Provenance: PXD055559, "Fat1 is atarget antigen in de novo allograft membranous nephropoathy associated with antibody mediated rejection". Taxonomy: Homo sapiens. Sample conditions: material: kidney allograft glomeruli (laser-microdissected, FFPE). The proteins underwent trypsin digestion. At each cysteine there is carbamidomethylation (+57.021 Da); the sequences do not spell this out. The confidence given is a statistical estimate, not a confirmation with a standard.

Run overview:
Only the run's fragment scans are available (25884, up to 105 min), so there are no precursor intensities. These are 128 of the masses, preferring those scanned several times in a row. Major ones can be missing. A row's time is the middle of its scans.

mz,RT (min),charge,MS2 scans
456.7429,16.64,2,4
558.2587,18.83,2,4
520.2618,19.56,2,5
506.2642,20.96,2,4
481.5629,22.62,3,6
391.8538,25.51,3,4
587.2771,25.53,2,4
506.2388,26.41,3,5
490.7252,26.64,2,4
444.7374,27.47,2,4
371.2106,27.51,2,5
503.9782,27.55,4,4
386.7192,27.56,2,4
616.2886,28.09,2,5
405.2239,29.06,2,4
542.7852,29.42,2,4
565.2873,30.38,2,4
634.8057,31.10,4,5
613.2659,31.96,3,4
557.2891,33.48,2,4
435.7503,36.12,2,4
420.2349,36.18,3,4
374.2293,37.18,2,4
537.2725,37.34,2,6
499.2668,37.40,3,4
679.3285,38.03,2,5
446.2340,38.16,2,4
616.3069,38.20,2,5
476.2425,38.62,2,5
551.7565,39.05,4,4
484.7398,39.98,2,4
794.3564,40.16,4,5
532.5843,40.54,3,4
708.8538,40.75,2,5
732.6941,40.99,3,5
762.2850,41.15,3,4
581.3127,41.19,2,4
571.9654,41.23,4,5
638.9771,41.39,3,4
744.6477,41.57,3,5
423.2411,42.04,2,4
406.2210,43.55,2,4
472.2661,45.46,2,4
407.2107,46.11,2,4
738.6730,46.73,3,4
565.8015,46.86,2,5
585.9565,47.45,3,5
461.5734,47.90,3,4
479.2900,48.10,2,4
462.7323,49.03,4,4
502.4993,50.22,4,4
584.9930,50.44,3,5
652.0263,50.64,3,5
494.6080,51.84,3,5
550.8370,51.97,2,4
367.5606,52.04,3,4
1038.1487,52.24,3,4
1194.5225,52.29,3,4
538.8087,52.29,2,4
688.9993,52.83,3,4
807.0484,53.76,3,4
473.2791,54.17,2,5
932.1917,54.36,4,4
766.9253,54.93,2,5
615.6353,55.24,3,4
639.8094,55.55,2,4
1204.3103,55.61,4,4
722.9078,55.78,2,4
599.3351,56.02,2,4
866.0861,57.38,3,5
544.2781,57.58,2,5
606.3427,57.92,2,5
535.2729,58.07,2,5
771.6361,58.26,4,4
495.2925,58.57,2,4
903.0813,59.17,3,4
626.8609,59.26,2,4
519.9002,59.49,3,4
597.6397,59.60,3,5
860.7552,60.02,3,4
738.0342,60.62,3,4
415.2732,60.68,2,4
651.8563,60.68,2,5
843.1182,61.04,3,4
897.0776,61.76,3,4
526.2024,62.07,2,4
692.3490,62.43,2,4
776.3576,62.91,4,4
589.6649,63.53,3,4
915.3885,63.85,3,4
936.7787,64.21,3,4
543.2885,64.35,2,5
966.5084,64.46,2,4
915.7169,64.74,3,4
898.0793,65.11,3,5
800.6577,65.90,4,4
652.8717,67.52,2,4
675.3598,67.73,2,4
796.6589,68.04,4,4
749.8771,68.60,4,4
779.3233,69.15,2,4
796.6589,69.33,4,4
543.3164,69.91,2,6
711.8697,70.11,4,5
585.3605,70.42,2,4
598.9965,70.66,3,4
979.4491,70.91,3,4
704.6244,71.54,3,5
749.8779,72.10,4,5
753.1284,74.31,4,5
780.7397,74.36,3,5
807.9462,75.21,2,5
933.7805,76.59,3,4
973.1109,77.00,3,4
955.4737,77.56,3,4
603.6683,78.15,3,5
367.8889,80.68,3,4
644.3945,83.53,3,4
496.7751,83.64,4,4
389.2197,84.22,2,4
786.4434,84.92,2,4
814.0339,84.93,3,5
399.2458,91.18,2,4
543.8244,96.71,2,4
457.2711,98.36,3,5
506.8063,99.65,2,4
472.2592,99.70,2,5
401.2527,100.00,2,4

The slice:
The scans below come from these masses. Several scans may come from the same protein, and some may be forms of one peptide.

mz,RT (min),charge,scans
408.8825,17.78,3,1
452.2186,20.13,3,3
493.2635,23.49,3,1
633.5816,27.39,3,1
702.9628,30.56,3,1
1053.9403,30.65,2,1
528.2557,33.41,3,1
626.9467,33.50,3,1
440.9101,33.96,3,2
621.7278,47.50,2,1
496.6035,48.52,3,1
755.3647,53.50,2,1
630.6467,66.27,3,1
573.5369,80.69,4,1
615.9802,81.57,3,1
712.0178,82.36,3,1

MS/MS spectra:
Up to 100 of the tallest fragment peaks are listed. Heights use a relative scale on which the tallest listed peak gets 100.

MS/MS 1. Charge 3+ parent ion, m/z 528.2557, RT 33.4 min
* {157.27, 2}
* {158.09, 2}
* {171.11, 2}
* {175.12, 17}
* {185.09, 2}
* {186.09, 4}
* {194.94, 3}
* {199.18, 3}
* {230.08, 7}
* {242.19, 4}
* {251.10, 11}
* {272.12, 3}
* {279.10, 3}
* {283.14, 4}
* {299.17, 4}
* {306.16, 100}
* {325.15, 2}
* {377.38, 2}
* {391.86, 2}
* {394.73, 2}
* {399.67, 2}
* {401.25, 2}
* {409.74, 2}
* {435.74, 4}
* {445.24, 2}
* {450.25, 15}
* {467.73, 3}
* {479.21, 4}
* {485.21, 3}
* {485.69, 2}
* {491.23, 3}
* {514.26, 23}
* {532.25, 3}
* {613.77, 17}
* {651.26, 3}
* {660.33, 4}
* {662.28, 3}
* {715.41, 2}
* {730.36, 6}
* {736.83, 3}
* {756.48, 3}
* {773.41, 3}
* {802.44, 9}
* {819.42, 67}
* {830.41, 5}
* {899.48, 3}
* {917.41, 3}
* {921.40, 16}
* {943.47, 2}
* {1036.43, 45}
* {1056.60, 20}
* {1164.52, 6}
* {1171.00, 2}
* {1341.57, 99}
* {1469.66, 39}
Ion assignments:
175.12: y(1)
306.16: y(2)
819.42: y(6)
467.73: y(7) 2+
532.25: y(8) 2+
613.77: y(9) 2+
1341.57: y(10)
1469.66: y(11)
242.19: b(2)
158.09: y(1)-NH3
917.41: y(7)-NH3
662.28: y(10)-H2O 2+
251.10: int DY-CO
279.10: int DY
514.26: int EDLR
Sequences that fit:
#1 LKDYEDLREDMR (prob. 0.99)
Source protein: Laminin subunit gamma-1 (LAMC1, P11047)

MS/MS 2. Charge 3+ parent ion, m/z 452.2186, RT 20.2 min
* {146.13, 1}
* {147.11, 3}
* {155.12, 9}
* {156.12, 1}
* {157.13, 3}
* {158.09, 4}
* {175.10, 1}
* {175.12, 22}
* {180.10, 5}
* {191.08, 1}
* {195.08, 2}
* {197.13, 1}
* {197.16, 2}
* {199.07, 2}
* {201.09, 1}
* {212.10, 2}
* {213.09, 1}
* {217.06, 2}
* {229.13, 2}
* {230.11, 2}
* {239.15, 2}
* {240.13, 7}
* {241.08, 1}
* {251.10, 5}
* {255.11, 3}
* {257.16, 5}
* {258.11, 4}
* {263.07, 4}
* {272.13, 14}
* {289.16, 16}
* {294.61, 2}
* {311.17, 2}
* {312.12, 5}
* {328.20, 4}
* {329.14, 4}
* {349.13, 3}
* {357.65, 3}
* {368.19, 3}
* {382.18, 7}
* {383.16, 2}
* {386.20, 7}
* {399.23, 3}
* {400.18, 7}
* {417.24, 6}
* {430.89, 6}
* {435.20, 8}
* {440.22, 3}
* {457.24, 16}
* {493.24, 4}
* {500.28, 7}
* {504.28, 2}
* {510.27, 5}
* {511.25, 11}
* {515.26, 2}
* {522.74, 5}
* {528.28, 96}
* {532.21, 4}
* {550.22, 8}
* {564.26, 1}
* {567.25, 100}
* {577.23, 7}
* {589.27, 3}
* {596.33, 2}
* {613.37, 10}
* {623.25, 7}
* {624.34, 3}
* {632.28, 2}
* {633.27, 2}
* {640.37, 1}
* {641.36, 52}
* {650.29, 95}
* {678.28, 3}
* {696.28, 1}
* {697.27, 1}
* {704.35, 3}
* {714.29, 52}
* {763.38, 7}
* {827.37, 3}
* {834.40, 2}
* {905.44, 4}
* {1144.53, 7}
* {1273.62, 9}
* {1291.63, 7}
Ion assignments:
175.12: y(1)
289.16: y(2)
567.25: y(4)
714.29: y(5)
357.65: y(5) 2+
827.37: y(6)
257.16: b(2)
386.20: b(3)
457.24: b(4)
229.13: b(4) 2+
528.28: b(5)
641.36: b(6)
158.09: y(1)-NH3
272.13: y(2)-NH3
435.20: y(3)-NH3
550.22: y(4)-NH3
650.29: y(5)-CH4SO
696.28: y(5)-H2O
349.13: y(5)-NH3 2+
763.38: y(6)-CH4SO
239.15: b(2)-H2O
240.13: b(2)-NH3
368.19: b(3)-H2O
440.22: b(4)-NH3
510.27: b(5)-H2O
511.25: b(5)-NH3
500.28: a(5)
613.37: a(6)
430.89: precursor-CH4SO 3+
201.09: int EA
230.11: int QE-CO
258.11: int QE
263.07: int M(ox)D
329.14: int QEA
400.18: int QEAA
Sequences that fit:
#1 KQEAAIM(ox)DYNR (prob. 0.99)
Source protein: Laminin subunit gamma-1 (LAMC1, P11047)

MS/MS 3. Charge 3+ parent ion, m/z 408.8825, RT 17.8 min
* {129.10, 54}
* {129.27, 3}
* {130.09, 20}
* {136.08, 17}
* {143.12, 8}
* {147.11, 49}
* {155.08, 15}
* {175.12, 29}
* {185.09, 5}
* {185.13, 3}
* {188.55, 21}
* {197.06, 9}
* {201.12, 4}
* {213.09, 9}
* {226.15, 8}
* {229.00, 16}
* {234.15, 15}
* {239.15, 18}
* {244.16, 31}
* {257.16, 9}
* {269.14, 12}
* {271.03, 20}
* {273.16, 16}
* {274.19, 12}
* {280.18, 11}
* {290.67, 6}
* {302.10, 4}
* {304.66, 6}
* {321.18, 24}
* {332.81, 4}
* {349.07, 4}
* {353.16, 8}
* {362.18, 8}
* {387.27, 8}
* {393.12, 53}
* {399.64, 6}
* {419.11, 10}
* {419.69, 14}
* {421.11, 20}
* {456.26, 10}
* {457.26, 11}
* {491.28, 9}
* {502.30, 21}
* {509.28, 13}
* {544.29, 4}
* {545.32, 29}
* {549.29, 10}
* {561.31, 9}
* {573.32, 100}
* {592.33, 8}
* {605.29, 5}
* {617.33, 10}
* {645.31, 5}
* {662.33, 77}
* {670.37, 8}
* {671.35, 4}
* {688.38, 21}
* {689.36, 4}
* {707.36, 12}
Ion assignments:
175.12: y(1)
274.19: y(2)
387.27: y(3)
502.30: y(4)
617.33: y(5)
544.29: y(9) 2+
280.18: b(2)
269.14: b(4) 2+
304.66: b(5) 2+
362.18: b(6) 2+
419.69: b(7) 2+
257.16: y(2)-NH3
Sequences that fit:
#1 HK(me)QEADDIVR (prob. 0.90)
Source protein: Laminin subunit gamma-1 (LAMC1, P11047)

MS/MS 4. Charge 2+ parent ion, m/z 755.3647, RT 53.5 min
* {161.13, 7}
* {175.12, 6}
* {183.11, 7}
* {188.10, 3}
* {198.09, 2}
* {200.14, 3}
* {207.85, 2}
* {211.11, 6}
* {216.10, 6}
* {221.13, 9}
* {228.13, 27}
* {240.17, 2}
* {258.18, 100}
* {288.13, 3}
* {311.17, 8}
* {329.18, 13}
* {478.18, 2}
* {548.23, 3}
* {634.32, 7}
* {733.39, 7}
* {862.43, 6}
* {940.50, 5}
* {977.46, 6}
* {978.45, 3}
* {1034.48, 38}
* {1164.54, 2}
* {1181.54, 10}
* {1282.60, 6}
Ion assignments: no assignments
Sequences that fit: not identified

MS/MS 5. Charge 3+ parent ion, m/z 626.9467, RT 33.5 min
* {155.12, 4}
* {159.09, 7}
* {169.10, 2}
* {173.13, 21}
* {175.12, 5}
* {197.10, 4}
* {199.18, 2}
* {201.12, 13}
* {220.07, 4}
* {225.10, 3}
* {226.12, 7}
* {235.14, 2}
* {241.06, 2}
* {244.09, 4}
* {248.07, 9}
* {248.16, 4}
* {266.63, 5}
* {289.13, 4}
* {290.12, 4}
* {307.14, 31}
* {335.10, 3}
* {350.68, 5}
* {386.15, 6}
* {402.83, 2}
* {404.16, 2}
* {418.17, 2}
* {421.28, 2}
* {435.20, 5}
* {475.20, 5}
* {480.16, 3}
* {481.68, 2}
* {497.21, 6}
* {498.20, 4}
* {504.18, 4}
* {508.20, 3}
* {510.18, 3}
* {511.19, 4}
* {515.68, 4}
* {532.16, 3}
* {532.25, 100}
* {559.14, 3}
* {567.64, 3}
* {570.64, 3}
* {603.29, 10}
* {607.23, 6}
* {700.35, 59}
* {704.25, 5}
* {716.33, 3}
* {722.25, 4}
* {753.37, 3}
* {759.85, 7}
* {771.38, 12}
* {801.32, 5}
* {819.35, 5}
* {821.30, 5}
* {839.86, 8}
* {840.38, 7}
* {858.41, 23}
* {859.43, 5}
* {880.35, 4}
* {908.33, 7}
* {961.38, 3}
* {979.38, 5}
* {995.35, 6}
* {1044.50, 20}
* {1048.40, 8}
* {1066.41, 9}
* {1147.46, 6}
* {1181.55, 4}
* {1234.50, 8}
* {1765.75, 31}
Ion assignments:
307.14: y(2)
435.20: y(3)
532.25: y(4)
266.63: y(4) 2+
603.29: y(5)
700.35: y(6)
350.68: y(6) 2+
771.38: y(7)
858.41: y(8)
1044.50: y(9)
1181.55: y(10)
716.33: y(12) 2+
759.85: y(13) 2+
839.86: y(14) 2+
1765.75: y(15)
201.12: b(2)
289.13: y(2)-H2O
290.12: y(2)-NH3
173.13: a(2)
169.10: int AP
197.10: int SH-CO
220.07: int SC-CO
225.10: int SH
226.12: int PQ
248.07: int SC
335.10: int SCS
386.15: int PQC
475.20: int SYSH
159.09: immonium W
Sequences that fit:
#1 LSCSYSHWSAPAPQCK (prob. 0.99)
Source protein: C4b-binding protein alpha chain (C4BPA, P04003)

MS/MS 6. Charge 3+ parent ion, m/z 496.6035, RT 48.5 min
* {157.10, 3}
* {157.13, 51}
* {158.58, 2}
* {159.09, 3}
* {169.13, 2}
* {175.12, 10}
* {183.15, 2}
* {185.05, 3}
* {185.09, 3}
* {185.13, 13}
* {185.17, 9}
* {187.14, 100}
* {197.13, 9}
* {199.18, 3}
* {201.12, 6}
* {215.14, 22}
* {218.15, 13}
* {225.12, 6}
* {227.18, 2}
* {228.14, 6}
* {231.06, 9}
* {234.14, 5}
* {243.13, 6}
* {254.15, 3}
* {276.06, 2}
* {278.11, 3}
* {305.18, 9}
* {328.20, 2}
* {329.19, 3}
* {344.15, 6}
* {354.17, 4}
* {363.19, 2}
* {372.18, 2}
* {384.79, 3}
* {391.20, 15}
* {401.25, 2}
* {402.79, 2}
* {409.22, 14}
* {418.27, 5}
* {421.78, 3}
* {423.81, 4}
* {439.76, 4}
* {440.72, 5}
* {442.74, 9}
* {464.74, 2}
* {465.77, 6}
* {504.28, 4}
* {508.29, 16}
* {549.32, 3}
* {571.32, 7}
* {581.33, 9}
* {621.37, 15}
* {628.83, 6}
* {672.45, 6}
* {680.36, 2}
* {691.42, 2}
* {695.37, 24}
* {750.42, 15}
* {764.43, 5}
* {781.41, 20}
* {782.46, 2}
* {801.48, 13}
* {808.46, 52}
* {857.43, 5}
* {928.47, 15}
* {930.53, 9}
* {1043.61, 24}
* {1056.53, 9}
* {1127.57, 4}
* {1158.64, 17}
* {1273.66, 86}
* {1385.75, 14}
Ion assignments:
218.15: y(2)
672.45: y(6)
801.48: y(7)
401.25: y(7) 2+
930.53: y(8)
465.77: y(8) 2+
1043.61: y(9)
1158.64: y(10)
1273.66: y(11)
215.14: b(2)
201.12: y(2)-NH3
328.20: y(3)-H2O
329.19: y(3)-NH3
571.32: y(10)-NH3 2+
628.83: y(11)-NH3 2+
197.13: b(2)-H2O
187.14: a(2)
157.13: int LA-CO
185.13: int LA
225.12: int LE-H2O
231.06: int DD
243.13: int LE
344.15: int IDD
354.17: int LEE-H2O
372.18: int LEE
Sequences that fit:
#1 TIDDLEEK(me)LAQAK (prob. 0.85)
#2 anything else (prob. 0.15)
Source protein: Tropomyosin alpha-4 chain (TPM4, P67936)

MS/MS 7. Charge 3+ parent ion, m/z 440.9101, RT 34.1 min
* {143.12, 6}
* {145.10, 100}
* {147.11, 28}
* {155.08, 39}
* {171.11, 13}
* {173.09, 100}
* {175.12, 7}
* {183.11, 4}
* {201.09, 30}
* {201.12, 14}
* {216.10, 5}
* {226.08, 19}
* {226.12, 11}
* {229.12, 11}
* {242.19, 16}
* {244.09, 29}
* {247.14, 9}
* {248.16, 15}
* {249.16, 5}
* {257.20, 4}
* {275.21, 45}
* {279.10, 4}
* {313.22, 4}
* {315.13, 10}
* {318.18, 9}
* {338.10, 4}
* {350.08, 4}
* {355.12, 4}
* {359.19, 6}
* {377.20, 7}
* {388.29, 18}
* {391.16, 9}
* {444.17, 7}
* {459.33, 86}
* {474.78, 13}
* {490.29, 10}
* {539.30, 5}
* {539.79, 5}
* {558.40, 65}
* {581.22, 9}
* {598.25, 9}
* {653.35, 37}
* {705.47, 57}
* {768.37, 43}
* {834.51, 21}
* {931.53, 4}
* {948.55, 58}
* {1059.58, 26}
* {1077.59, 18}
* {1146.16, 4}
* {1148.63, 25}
Ion assignments: no assignments
Sequences that fit: no reliable match

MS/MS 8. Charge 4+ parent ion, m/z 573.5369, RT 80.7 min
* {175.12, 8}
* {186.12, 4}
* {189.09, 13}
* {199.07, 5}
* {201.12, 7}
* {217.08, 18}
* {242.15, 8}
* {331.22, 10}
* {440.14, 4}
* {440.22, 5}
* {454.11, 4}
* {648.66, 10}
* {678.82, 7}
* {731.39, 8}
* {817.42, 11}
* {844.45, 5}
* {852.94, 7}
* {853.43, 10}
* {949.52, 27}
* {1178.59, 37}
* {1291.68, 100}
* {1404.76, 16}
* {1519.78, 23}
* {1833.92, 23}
Ion assignments:
175.12: y(1)
331.22: y(2)
949.52: y(7)
1178.59: y(9)
1291.68: y(10)
1404.76: y(11)
1519.78: y(12)
817.42: y(13) 2+
852.94: y(14) 2+
1833.92: y(15)
217.08: b(2)
199.07: b(2)-H2O
440.22: b(4)-H2O
189.09: a(2)
242.15: int LQ
853.43: y(14) 2+ M+1
Sequences that fit:
#1 DTLQEANDILNN(deam)LKDFDRR (prob. 0.65)
#2 DTLQEANDILN(deam)NLKDFDRR (prob. 0.30)
Source protein: Laminin subunit gamma-1 (LAMC1, P11047)

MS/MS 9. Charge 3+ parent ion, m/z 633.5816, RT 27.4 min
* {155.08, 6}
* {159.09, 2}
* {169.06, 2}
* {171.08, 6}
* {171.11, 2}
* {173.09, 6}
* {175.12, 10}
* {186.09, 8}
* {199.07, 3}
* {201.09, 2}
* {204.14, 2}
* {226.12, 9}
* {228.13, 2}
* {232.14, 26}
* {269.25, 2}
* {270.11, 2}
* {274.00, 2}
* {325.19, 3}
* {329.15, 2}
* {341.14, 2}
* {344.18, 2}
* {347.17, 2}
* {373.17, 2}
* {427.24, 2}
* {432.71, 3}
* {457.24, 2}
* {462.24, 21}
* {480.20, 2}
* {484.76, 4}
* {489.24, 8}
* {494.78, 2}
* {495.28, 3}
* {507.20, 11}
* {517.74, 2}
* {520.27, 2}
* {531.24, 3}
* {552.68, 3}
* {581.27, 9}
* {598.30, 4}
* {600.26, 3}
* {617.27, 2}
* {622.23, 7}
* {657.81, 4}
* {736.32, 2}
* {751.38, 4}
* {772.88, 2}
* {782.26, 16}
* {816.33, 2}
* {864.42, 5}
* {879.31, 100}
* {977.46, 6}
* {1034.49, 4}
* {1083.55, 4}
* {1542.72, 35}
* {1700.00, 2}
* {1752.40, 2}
Ion assignments:
175.12: y(1)
232.14: y(2)
347.17: y(3)
507.20: y(4)
622.23: y(5)
782.26: y(6)
879.31: y(7)
173.09: b(2)
373.17: b(4)
531.24: b(6)
155.08: b(2)-H2O
226.12: b(3)-H2O
600.26: b(7)-H2O
201.09: int AE
Sequences that fit:
#1 ATAESASECLPCDCN(deam)GR (prob. 0.99)
Source protein: Laminin subunit gamma-1 (LAMC1, P11047)

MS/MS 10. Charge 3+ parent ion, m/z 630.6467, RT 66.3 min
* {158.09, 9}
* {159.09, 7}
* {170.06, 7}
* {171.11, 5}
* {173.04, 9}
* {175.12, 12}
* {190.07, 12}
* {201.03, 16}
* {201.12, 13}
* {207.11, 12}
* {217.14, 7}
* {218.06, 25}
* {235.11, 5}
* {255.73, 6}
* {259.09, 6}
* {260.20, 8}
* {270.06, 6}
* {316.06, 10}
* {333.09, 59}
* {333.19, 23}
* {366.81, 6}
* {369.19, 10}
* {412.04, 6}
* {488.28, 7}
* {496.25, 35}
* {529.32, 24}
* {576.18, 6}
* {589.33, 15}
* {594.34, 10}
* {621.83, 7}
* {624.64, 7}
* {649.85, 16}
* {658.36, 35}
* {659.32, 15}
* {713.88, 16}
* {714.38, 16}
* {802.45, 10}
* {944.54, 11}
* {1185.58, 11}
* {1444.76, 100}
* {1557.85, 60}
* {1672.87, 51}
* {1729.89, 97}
Ion assignments:
260.20: y(2)
488.28: y(4)
589.33: y(5)
529.32: y(9) 2+
658.36: y(11) 2+
1444.76: y(12)
1557.85: y(13)
1672.87: y(14)
1729.89: y(15)
218.06: b(2)
333.09: b(3)
649.85: y(11)-NH3 2+
713.88: y(12)-H2O 2+
714.38: y(12)-NH3 2+
190.07: a(2)
624.64: precursor-H2O 3+
201.12: int VT
Sequences that fit:
#1 CGDLEEELK(me)NVTNNLK (prob. 0.85)
#2 anything else (prob. 0.15)
Source protein: Tropomyosin alpha-4 chain (TPM4, P67936)

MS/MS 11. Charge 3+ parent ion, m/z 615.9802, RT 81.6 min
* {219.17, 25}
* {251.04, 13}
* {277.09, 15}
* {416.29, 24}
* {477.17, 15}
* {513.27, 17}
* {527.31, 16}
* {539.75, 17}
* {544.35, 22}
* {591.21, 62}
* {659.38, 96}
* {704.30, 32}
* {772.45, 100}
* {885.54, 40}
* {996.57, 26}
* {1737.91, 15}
Ion assignments:
416.29: y(3)
544.35: y(4)
659.38: y(5)
772.45: y(6)
885.54: y(7)
277.09: b(2)
477.17: b(4)
591.21: b(5)
704.30: b(6)
996.57: y(8)-NH3
513.27: int IDQK(fo)
Sequences that fit:
#1 M(ox)EAENLEQLIDQK(fo)LK (prob. 0.90)
Source protein: Laminin subunit gamma-1 (LAMC1, P11047)

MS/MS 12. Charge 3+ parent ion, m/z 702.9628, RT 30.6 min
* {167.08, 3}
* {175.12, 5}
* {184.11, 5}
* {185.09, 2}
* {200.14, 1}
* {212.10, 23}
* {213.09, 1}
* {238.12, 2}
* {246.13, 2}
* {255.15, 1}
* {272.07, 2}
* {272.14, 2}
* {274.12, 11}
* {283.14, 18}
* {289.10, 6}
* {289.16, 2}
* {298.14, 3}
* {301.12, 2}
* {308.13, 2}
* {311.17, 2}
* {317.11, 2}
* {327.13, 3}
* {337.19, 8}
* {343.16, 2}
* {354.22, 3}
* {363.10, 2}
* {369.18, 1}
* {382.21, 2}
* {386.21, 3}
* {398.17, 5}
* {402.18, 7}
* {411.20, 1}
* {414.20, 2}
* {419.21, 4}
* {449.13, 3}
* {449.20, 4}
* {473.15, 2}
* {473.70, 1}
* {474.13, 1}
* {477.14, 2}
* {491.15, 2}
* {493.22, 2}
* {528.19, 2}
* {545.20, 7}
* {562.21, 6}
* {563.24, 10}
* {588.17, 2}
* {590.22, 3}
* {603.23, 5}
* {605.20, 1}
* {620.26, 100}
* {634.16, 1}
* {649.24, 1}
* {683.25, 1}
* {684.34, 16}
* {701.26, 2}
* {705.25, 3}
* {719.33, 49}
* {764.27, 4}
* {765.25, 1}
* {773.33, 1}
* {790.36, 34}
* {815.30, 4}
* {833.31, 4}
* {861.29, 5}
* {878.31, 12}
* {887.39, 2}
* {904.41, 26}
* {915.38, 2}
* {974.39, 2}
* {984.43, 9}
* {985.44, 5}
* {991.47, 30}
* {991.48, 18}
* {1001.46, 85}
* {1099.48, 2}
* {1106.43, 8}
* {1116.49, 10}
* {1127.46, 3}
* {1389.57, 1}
Ion assignments:
175.12: y(1)
289.16: y(2)
449.20: y(3)
563.24: y(4)
620.26: y(5)
719.33: y(6)
790.36: y(7)
904.41: y(8)
1001.46: y(9)
1116.49: y(10)
773.33: y(14) 2+
274.12: b(2)
402.18: b(3)
562.21: b(4)
649.24: b(5)
764.27: b(6)
878.31: b(7)
1106.43: b(9)
272.14: y(2)-NH3
603.23: y(5)-NH3
887.39: y(8)-NH3
984.43: y(9)-NH3
861.29: b(7)-NH3
974.39: b(8)-NH3
246.13: a(2)
184.11: int PN-CO
185.09: int DP-CO
212.10: int PN
213.09: int DP
283.14: int PNA
289.10: int CQ
317.11: int SDN
327.13: int DPN
343.16: int DNI
363.10: int CSD
382.21: int PNAV
398.17: int DPNA
449.13: int CQC
477.14: int CSDN
491.15: int QCSD
Sequences that fit:
#1 LCQCSDNIDPNAVGNCNR (prob. 0.99)
Source protein: Laminin subunit gamma-1 (LAMC1, P11047)

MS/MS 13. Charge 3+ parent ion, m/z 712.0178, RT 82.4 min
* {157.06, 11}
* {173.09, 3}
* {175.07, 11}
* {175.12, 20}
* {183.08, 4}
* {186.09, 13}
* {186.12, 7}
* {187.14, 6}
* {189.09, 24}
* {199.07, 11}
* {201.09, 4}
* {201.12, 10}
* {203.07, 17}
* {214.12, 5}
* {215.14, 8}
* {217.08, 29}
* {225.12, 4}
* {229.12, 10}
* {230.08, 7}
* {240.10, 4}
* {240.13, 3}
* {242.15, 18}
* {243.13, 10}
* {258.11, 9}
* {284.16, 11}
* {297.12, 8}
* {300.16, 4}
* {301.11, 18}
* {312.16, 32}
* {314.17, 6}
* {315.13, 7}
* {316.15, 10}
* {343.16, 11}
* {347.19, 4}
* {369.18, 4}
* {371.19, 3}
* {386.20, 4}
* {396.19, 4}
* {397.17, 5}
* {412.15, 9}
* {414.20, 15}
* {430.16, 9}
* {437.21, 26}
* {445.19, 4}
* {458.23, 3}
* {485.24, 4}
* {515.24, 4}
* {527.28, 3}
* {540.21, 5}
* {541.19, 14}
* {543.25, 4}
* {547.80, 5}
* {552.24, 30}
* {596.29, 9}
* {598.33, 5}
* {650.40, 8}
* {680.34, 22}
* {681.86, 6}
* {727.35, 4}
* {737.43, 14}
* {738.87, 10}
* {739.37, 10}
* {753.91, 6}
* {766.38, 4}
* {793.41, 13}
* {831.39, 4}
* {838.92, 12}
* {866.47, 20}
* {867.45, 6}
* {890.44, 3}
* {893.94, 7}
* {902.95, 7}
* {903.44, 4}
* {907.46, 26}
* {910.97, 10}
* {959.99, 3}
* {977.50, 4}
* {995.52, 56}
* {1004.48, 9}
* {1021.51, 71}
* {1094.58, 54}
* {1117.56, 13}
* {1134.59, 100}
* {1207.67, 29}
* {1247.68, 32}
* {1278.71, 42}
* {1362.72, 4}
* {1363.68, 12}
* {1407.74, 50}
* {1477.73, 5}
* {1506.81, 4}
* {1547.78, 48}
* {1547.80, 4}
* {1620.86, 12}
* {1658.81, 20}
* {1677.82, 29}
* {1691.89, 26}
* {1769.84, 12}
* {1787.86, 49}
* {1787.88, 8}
Ion assignments:
175.12: y(1)
437.21: y(3)
552.24: y(4)
680.34: y(5)
793.41: y(6)
907.46: y(7)
1021.51: y(8)
1134.59: y(9)
1247.68: y(10)
1362.72: y(11)
681.86: y(11) 2+
738.87: y(12) 2+
1547.78: y(13)
838.92: y(14) 2+
902.95: y(15) 2+
217.08: b(2)
458.23: b(4)
890.44: y(7)-NH3
1004.48: y(8)-NH3
1117.56: y(9)-NH3
1658.81: y(14)-H2O
1787.86: y(15)-NH3
893.94: y(15)-H2O 2+
199.07: b(2)-H2O
312.16: b(3)-H2O
189.09: a(2)
173.09: int EA-CO
183.08: int EA-H2O
186.09: int AN
187.14: int TL-CO
201.09: int EA
201.12: int DI-CO
215.14: int TL
229.12: int DI
230.08: int ND
240.10: int QE-H2O
242.15: int LQ
258.11: int QE
297.12: int EAN-H2O
301.11: int AND
315.13: int EAN
343.16: int NDI
371.19: int LQE
414.20: int ANDI
430.16: int EAND
739.37: y(12) 2+ M+1
Sequences that fit:
#1 DTLQEANDILNNLKDFDR (prob. 0.99)
Source protein: Laminin subunit gamma-1 (LAMC1, P11047)

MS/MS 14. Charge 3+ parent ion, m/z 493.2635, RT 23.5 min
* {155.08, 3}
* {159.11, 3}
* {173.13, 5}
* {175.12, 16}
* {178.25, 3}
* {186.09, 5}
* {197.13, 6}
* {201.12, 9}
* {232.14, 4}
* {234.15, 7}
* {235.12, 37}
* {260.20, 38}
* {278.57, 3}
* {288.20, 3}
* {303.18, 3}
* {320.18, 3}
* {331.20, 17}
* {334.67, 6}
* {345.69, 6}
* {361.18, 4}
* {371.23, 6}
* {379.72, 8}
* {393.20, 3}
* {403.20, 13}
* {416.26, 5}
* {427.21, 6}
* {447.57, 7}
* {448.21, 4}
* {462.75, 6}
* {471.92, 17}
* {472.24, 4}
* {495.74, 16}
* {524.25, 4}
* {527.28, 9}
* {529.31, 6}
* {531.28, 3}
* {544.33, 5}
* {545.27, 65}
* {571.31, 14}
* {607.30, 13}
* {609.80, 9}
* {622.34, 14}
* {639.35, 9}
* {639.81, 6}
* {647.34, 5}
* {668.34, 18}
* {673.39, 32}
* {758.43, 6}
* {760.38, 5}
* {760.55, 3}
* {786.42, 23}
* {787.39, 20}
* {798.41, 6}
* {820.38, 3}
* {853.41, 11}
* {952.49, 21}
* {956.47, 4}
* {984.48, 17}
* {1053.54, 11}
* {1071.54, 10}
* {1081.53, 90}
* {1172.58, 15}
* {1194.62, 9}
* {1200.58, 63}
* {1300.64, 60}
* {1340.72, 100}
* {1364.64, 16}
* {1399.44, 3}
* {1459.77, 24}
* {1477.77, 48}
Ion assignments:
260.20: y(2)
673.39: y(6)
529.31: y(9) 2+
622.34: y(11) 2+
1340.72: y(12)
235.12: b(2)
345.69: b(6) 2+
403.20: b(7) 2+
495.74: b(9) 2+
545.27: b(10) 2+
609.80: b(11) 2+
371.23: y(3)-H2O
787.39: b(7)-H2O
1071.54: b(10)-H2O
1200.58: b(11)-H2O
1477.77: precursor
155.08: int PG
186.09: int GQ
668.34: int PGELRN(deam)
Sequences that fit:
#1 HPGELRN(deam)GQVEIK (prob. 0.99)
Source protein: C4b-binding protein alpha chain (C4BPA, P04003)

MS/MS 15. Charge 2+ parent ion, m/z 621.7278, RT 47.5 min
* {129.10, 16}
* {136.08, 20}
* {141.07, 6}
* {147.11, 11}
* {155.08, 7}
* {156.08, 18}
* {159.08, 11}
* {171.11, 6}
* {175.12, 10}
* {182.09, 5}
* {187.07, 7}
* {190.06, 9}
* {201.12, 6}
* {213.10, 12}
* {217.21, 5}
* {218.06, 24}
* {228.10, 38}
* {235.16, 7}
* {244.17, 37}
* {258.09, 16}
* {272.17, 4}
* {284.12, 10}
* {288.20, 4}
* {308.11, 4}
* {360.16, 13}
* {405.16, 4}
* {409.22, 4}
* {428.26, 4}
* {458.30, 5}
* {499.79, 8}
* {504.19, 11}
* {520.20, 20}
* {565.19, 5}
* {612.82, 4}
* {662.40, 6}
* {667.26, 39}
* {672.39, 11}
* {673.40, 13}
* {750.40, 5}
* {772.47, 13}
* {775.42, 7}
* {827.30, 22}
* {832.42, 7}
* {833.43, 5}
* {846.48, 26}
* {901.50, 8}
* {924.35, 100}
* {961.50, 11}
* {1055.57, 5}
Ion assignments:
156.08: y(1)
213.10: y(2)
360.16: y(3)
520.20: y(4)
667.26: y(5)
827.30: y(6)
924.35: y(7)
218.06: b(2)
504.19: y(8)-H2O 2+
190.06: a(2)
258.09: int PC
308.11: int CF
565.19: int PCFC
Sequences that fit:
#1 GCTPCFCFGH (prob. 0.99)
Source protein: Laminin subunit gamma-1 (LAMC1, P11047)

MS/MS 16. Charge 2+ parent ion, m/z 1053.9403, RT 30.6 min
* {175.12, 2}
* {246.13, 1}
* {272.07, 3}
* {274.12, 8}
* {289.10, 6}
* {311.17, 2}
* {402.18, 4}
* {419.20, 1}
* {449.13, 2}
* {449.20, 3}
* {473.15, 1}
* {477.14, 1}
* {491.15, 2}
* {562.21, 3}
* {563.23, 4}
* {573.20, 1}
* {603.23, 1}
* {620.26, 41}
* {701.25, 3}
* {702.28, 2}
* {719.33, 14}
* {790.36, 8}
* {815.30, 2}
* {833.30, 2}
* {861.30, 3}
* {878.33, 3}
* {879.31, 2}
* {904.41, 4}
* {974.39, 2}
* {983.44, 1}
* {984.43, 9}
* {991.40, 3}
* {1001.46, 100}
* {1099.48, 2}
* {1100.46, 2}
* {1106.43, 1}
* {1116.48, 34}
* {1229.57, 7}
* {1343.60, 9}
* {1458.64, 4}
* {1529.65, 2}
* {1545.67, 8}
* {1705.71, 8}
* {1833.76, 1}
Same neutral mass as scan 12, in a different charge state and at about the same time. Shared peaks include that scan's y(3), y(4), y(5), y(6), y(7), y(8), y(9) and y(10).
Ion assignments:
175.12: y(1)
449.20: y(3)
563.23: y(4)
620.26: y(5)
719.33: y(6)
790.36: y(7)
904.41: y(8)
1001.46: y(9)
1116.48: y(10)
1229.57: y(11)
1343.60: y(12)
1458.64: y(13)
1545.67: y(14)
1705.71: y(15)
1833.76: y(16)
274.12: b(2)
402.18: b(3)
562.21: b(4)
991.40: b(8)
1106.43: b(9)
603.23: y(5)-NH3
984.43: y(9)-NH3
861.30: b(7)-NH3
246.13: a(2)
289.10: int CQ
449.13: int CQC
477.14: int CSDN
491.15: int QCSD
Sequences that fit:
#1 LCQCSDNIDPNAVGNCNR (prob. 0.99)
Source protein: Laminin subunit gamma-1 (LAMC1, P11047)

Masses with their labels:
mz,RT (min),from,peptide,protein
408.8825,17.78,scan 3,HK(me)QEADDIVR,LAMC1
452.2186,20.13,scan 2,KQEAAIM(ox)DYNR,LAMC1
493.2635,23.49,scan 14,HPGELRN(deam)GQVEIK,C4BPA
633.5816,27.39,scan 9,ATAESASECLPCDCN(deam)GR,LAMC1
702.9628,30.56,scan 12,LCQCSDNIDPNAVGNCNR,LAMC1
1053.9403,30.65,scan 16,LCQCSDNIDPNAVGNCNR,LAMC1
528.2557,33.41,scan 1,LKDYEDLREDMR,LAMC1
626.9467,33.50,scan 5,LSCSYSHWSAPAPQCK,C4BPA
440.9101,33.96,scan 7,unknown,-
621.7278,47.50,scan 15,GCTPCFCFGH,LAMC1
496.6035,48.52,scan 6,TIDDLEEK(me)LAQAK,TPM4
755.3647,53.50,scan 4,unknown,-
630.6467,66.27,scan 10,CGDLEEELK(me)NVTNNLK,TPM4
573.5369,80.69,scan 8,DTLQEANDILNN(deam)LKDFDRR (site uncertain),LAMC1
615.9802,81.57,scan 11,M(ox)EAENLEQLIDQK(fo)LK,LAMC1
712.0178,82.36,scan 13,DTLQEANDILNNLKDFDR,LAMC1

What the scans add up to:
- Scans 1, 2, 3, 8, 9, 11, 12, 13, 15 and 16: 9 peptides of Laminin subunit gamma-1 (LAMC1, P11047). These scans cover residues 331-347, 491-500, 827-844, 1190-1199, 1291-1315, 1358-1376 and 1567-1577 of its 1609 residues.
- Scans 5 and 14: 2 peptides of C4b-binding protein alpha chain (C4BPA, P04003). These scans cover residues 115-127 and 466-481 of its 597 residues.
- Scans 6 and 10: 2 peptides of Tropomyosin alpha-4 chain (TPM4, P67936). These scans cover residues 154-169 and 216-228 of its 248 residues.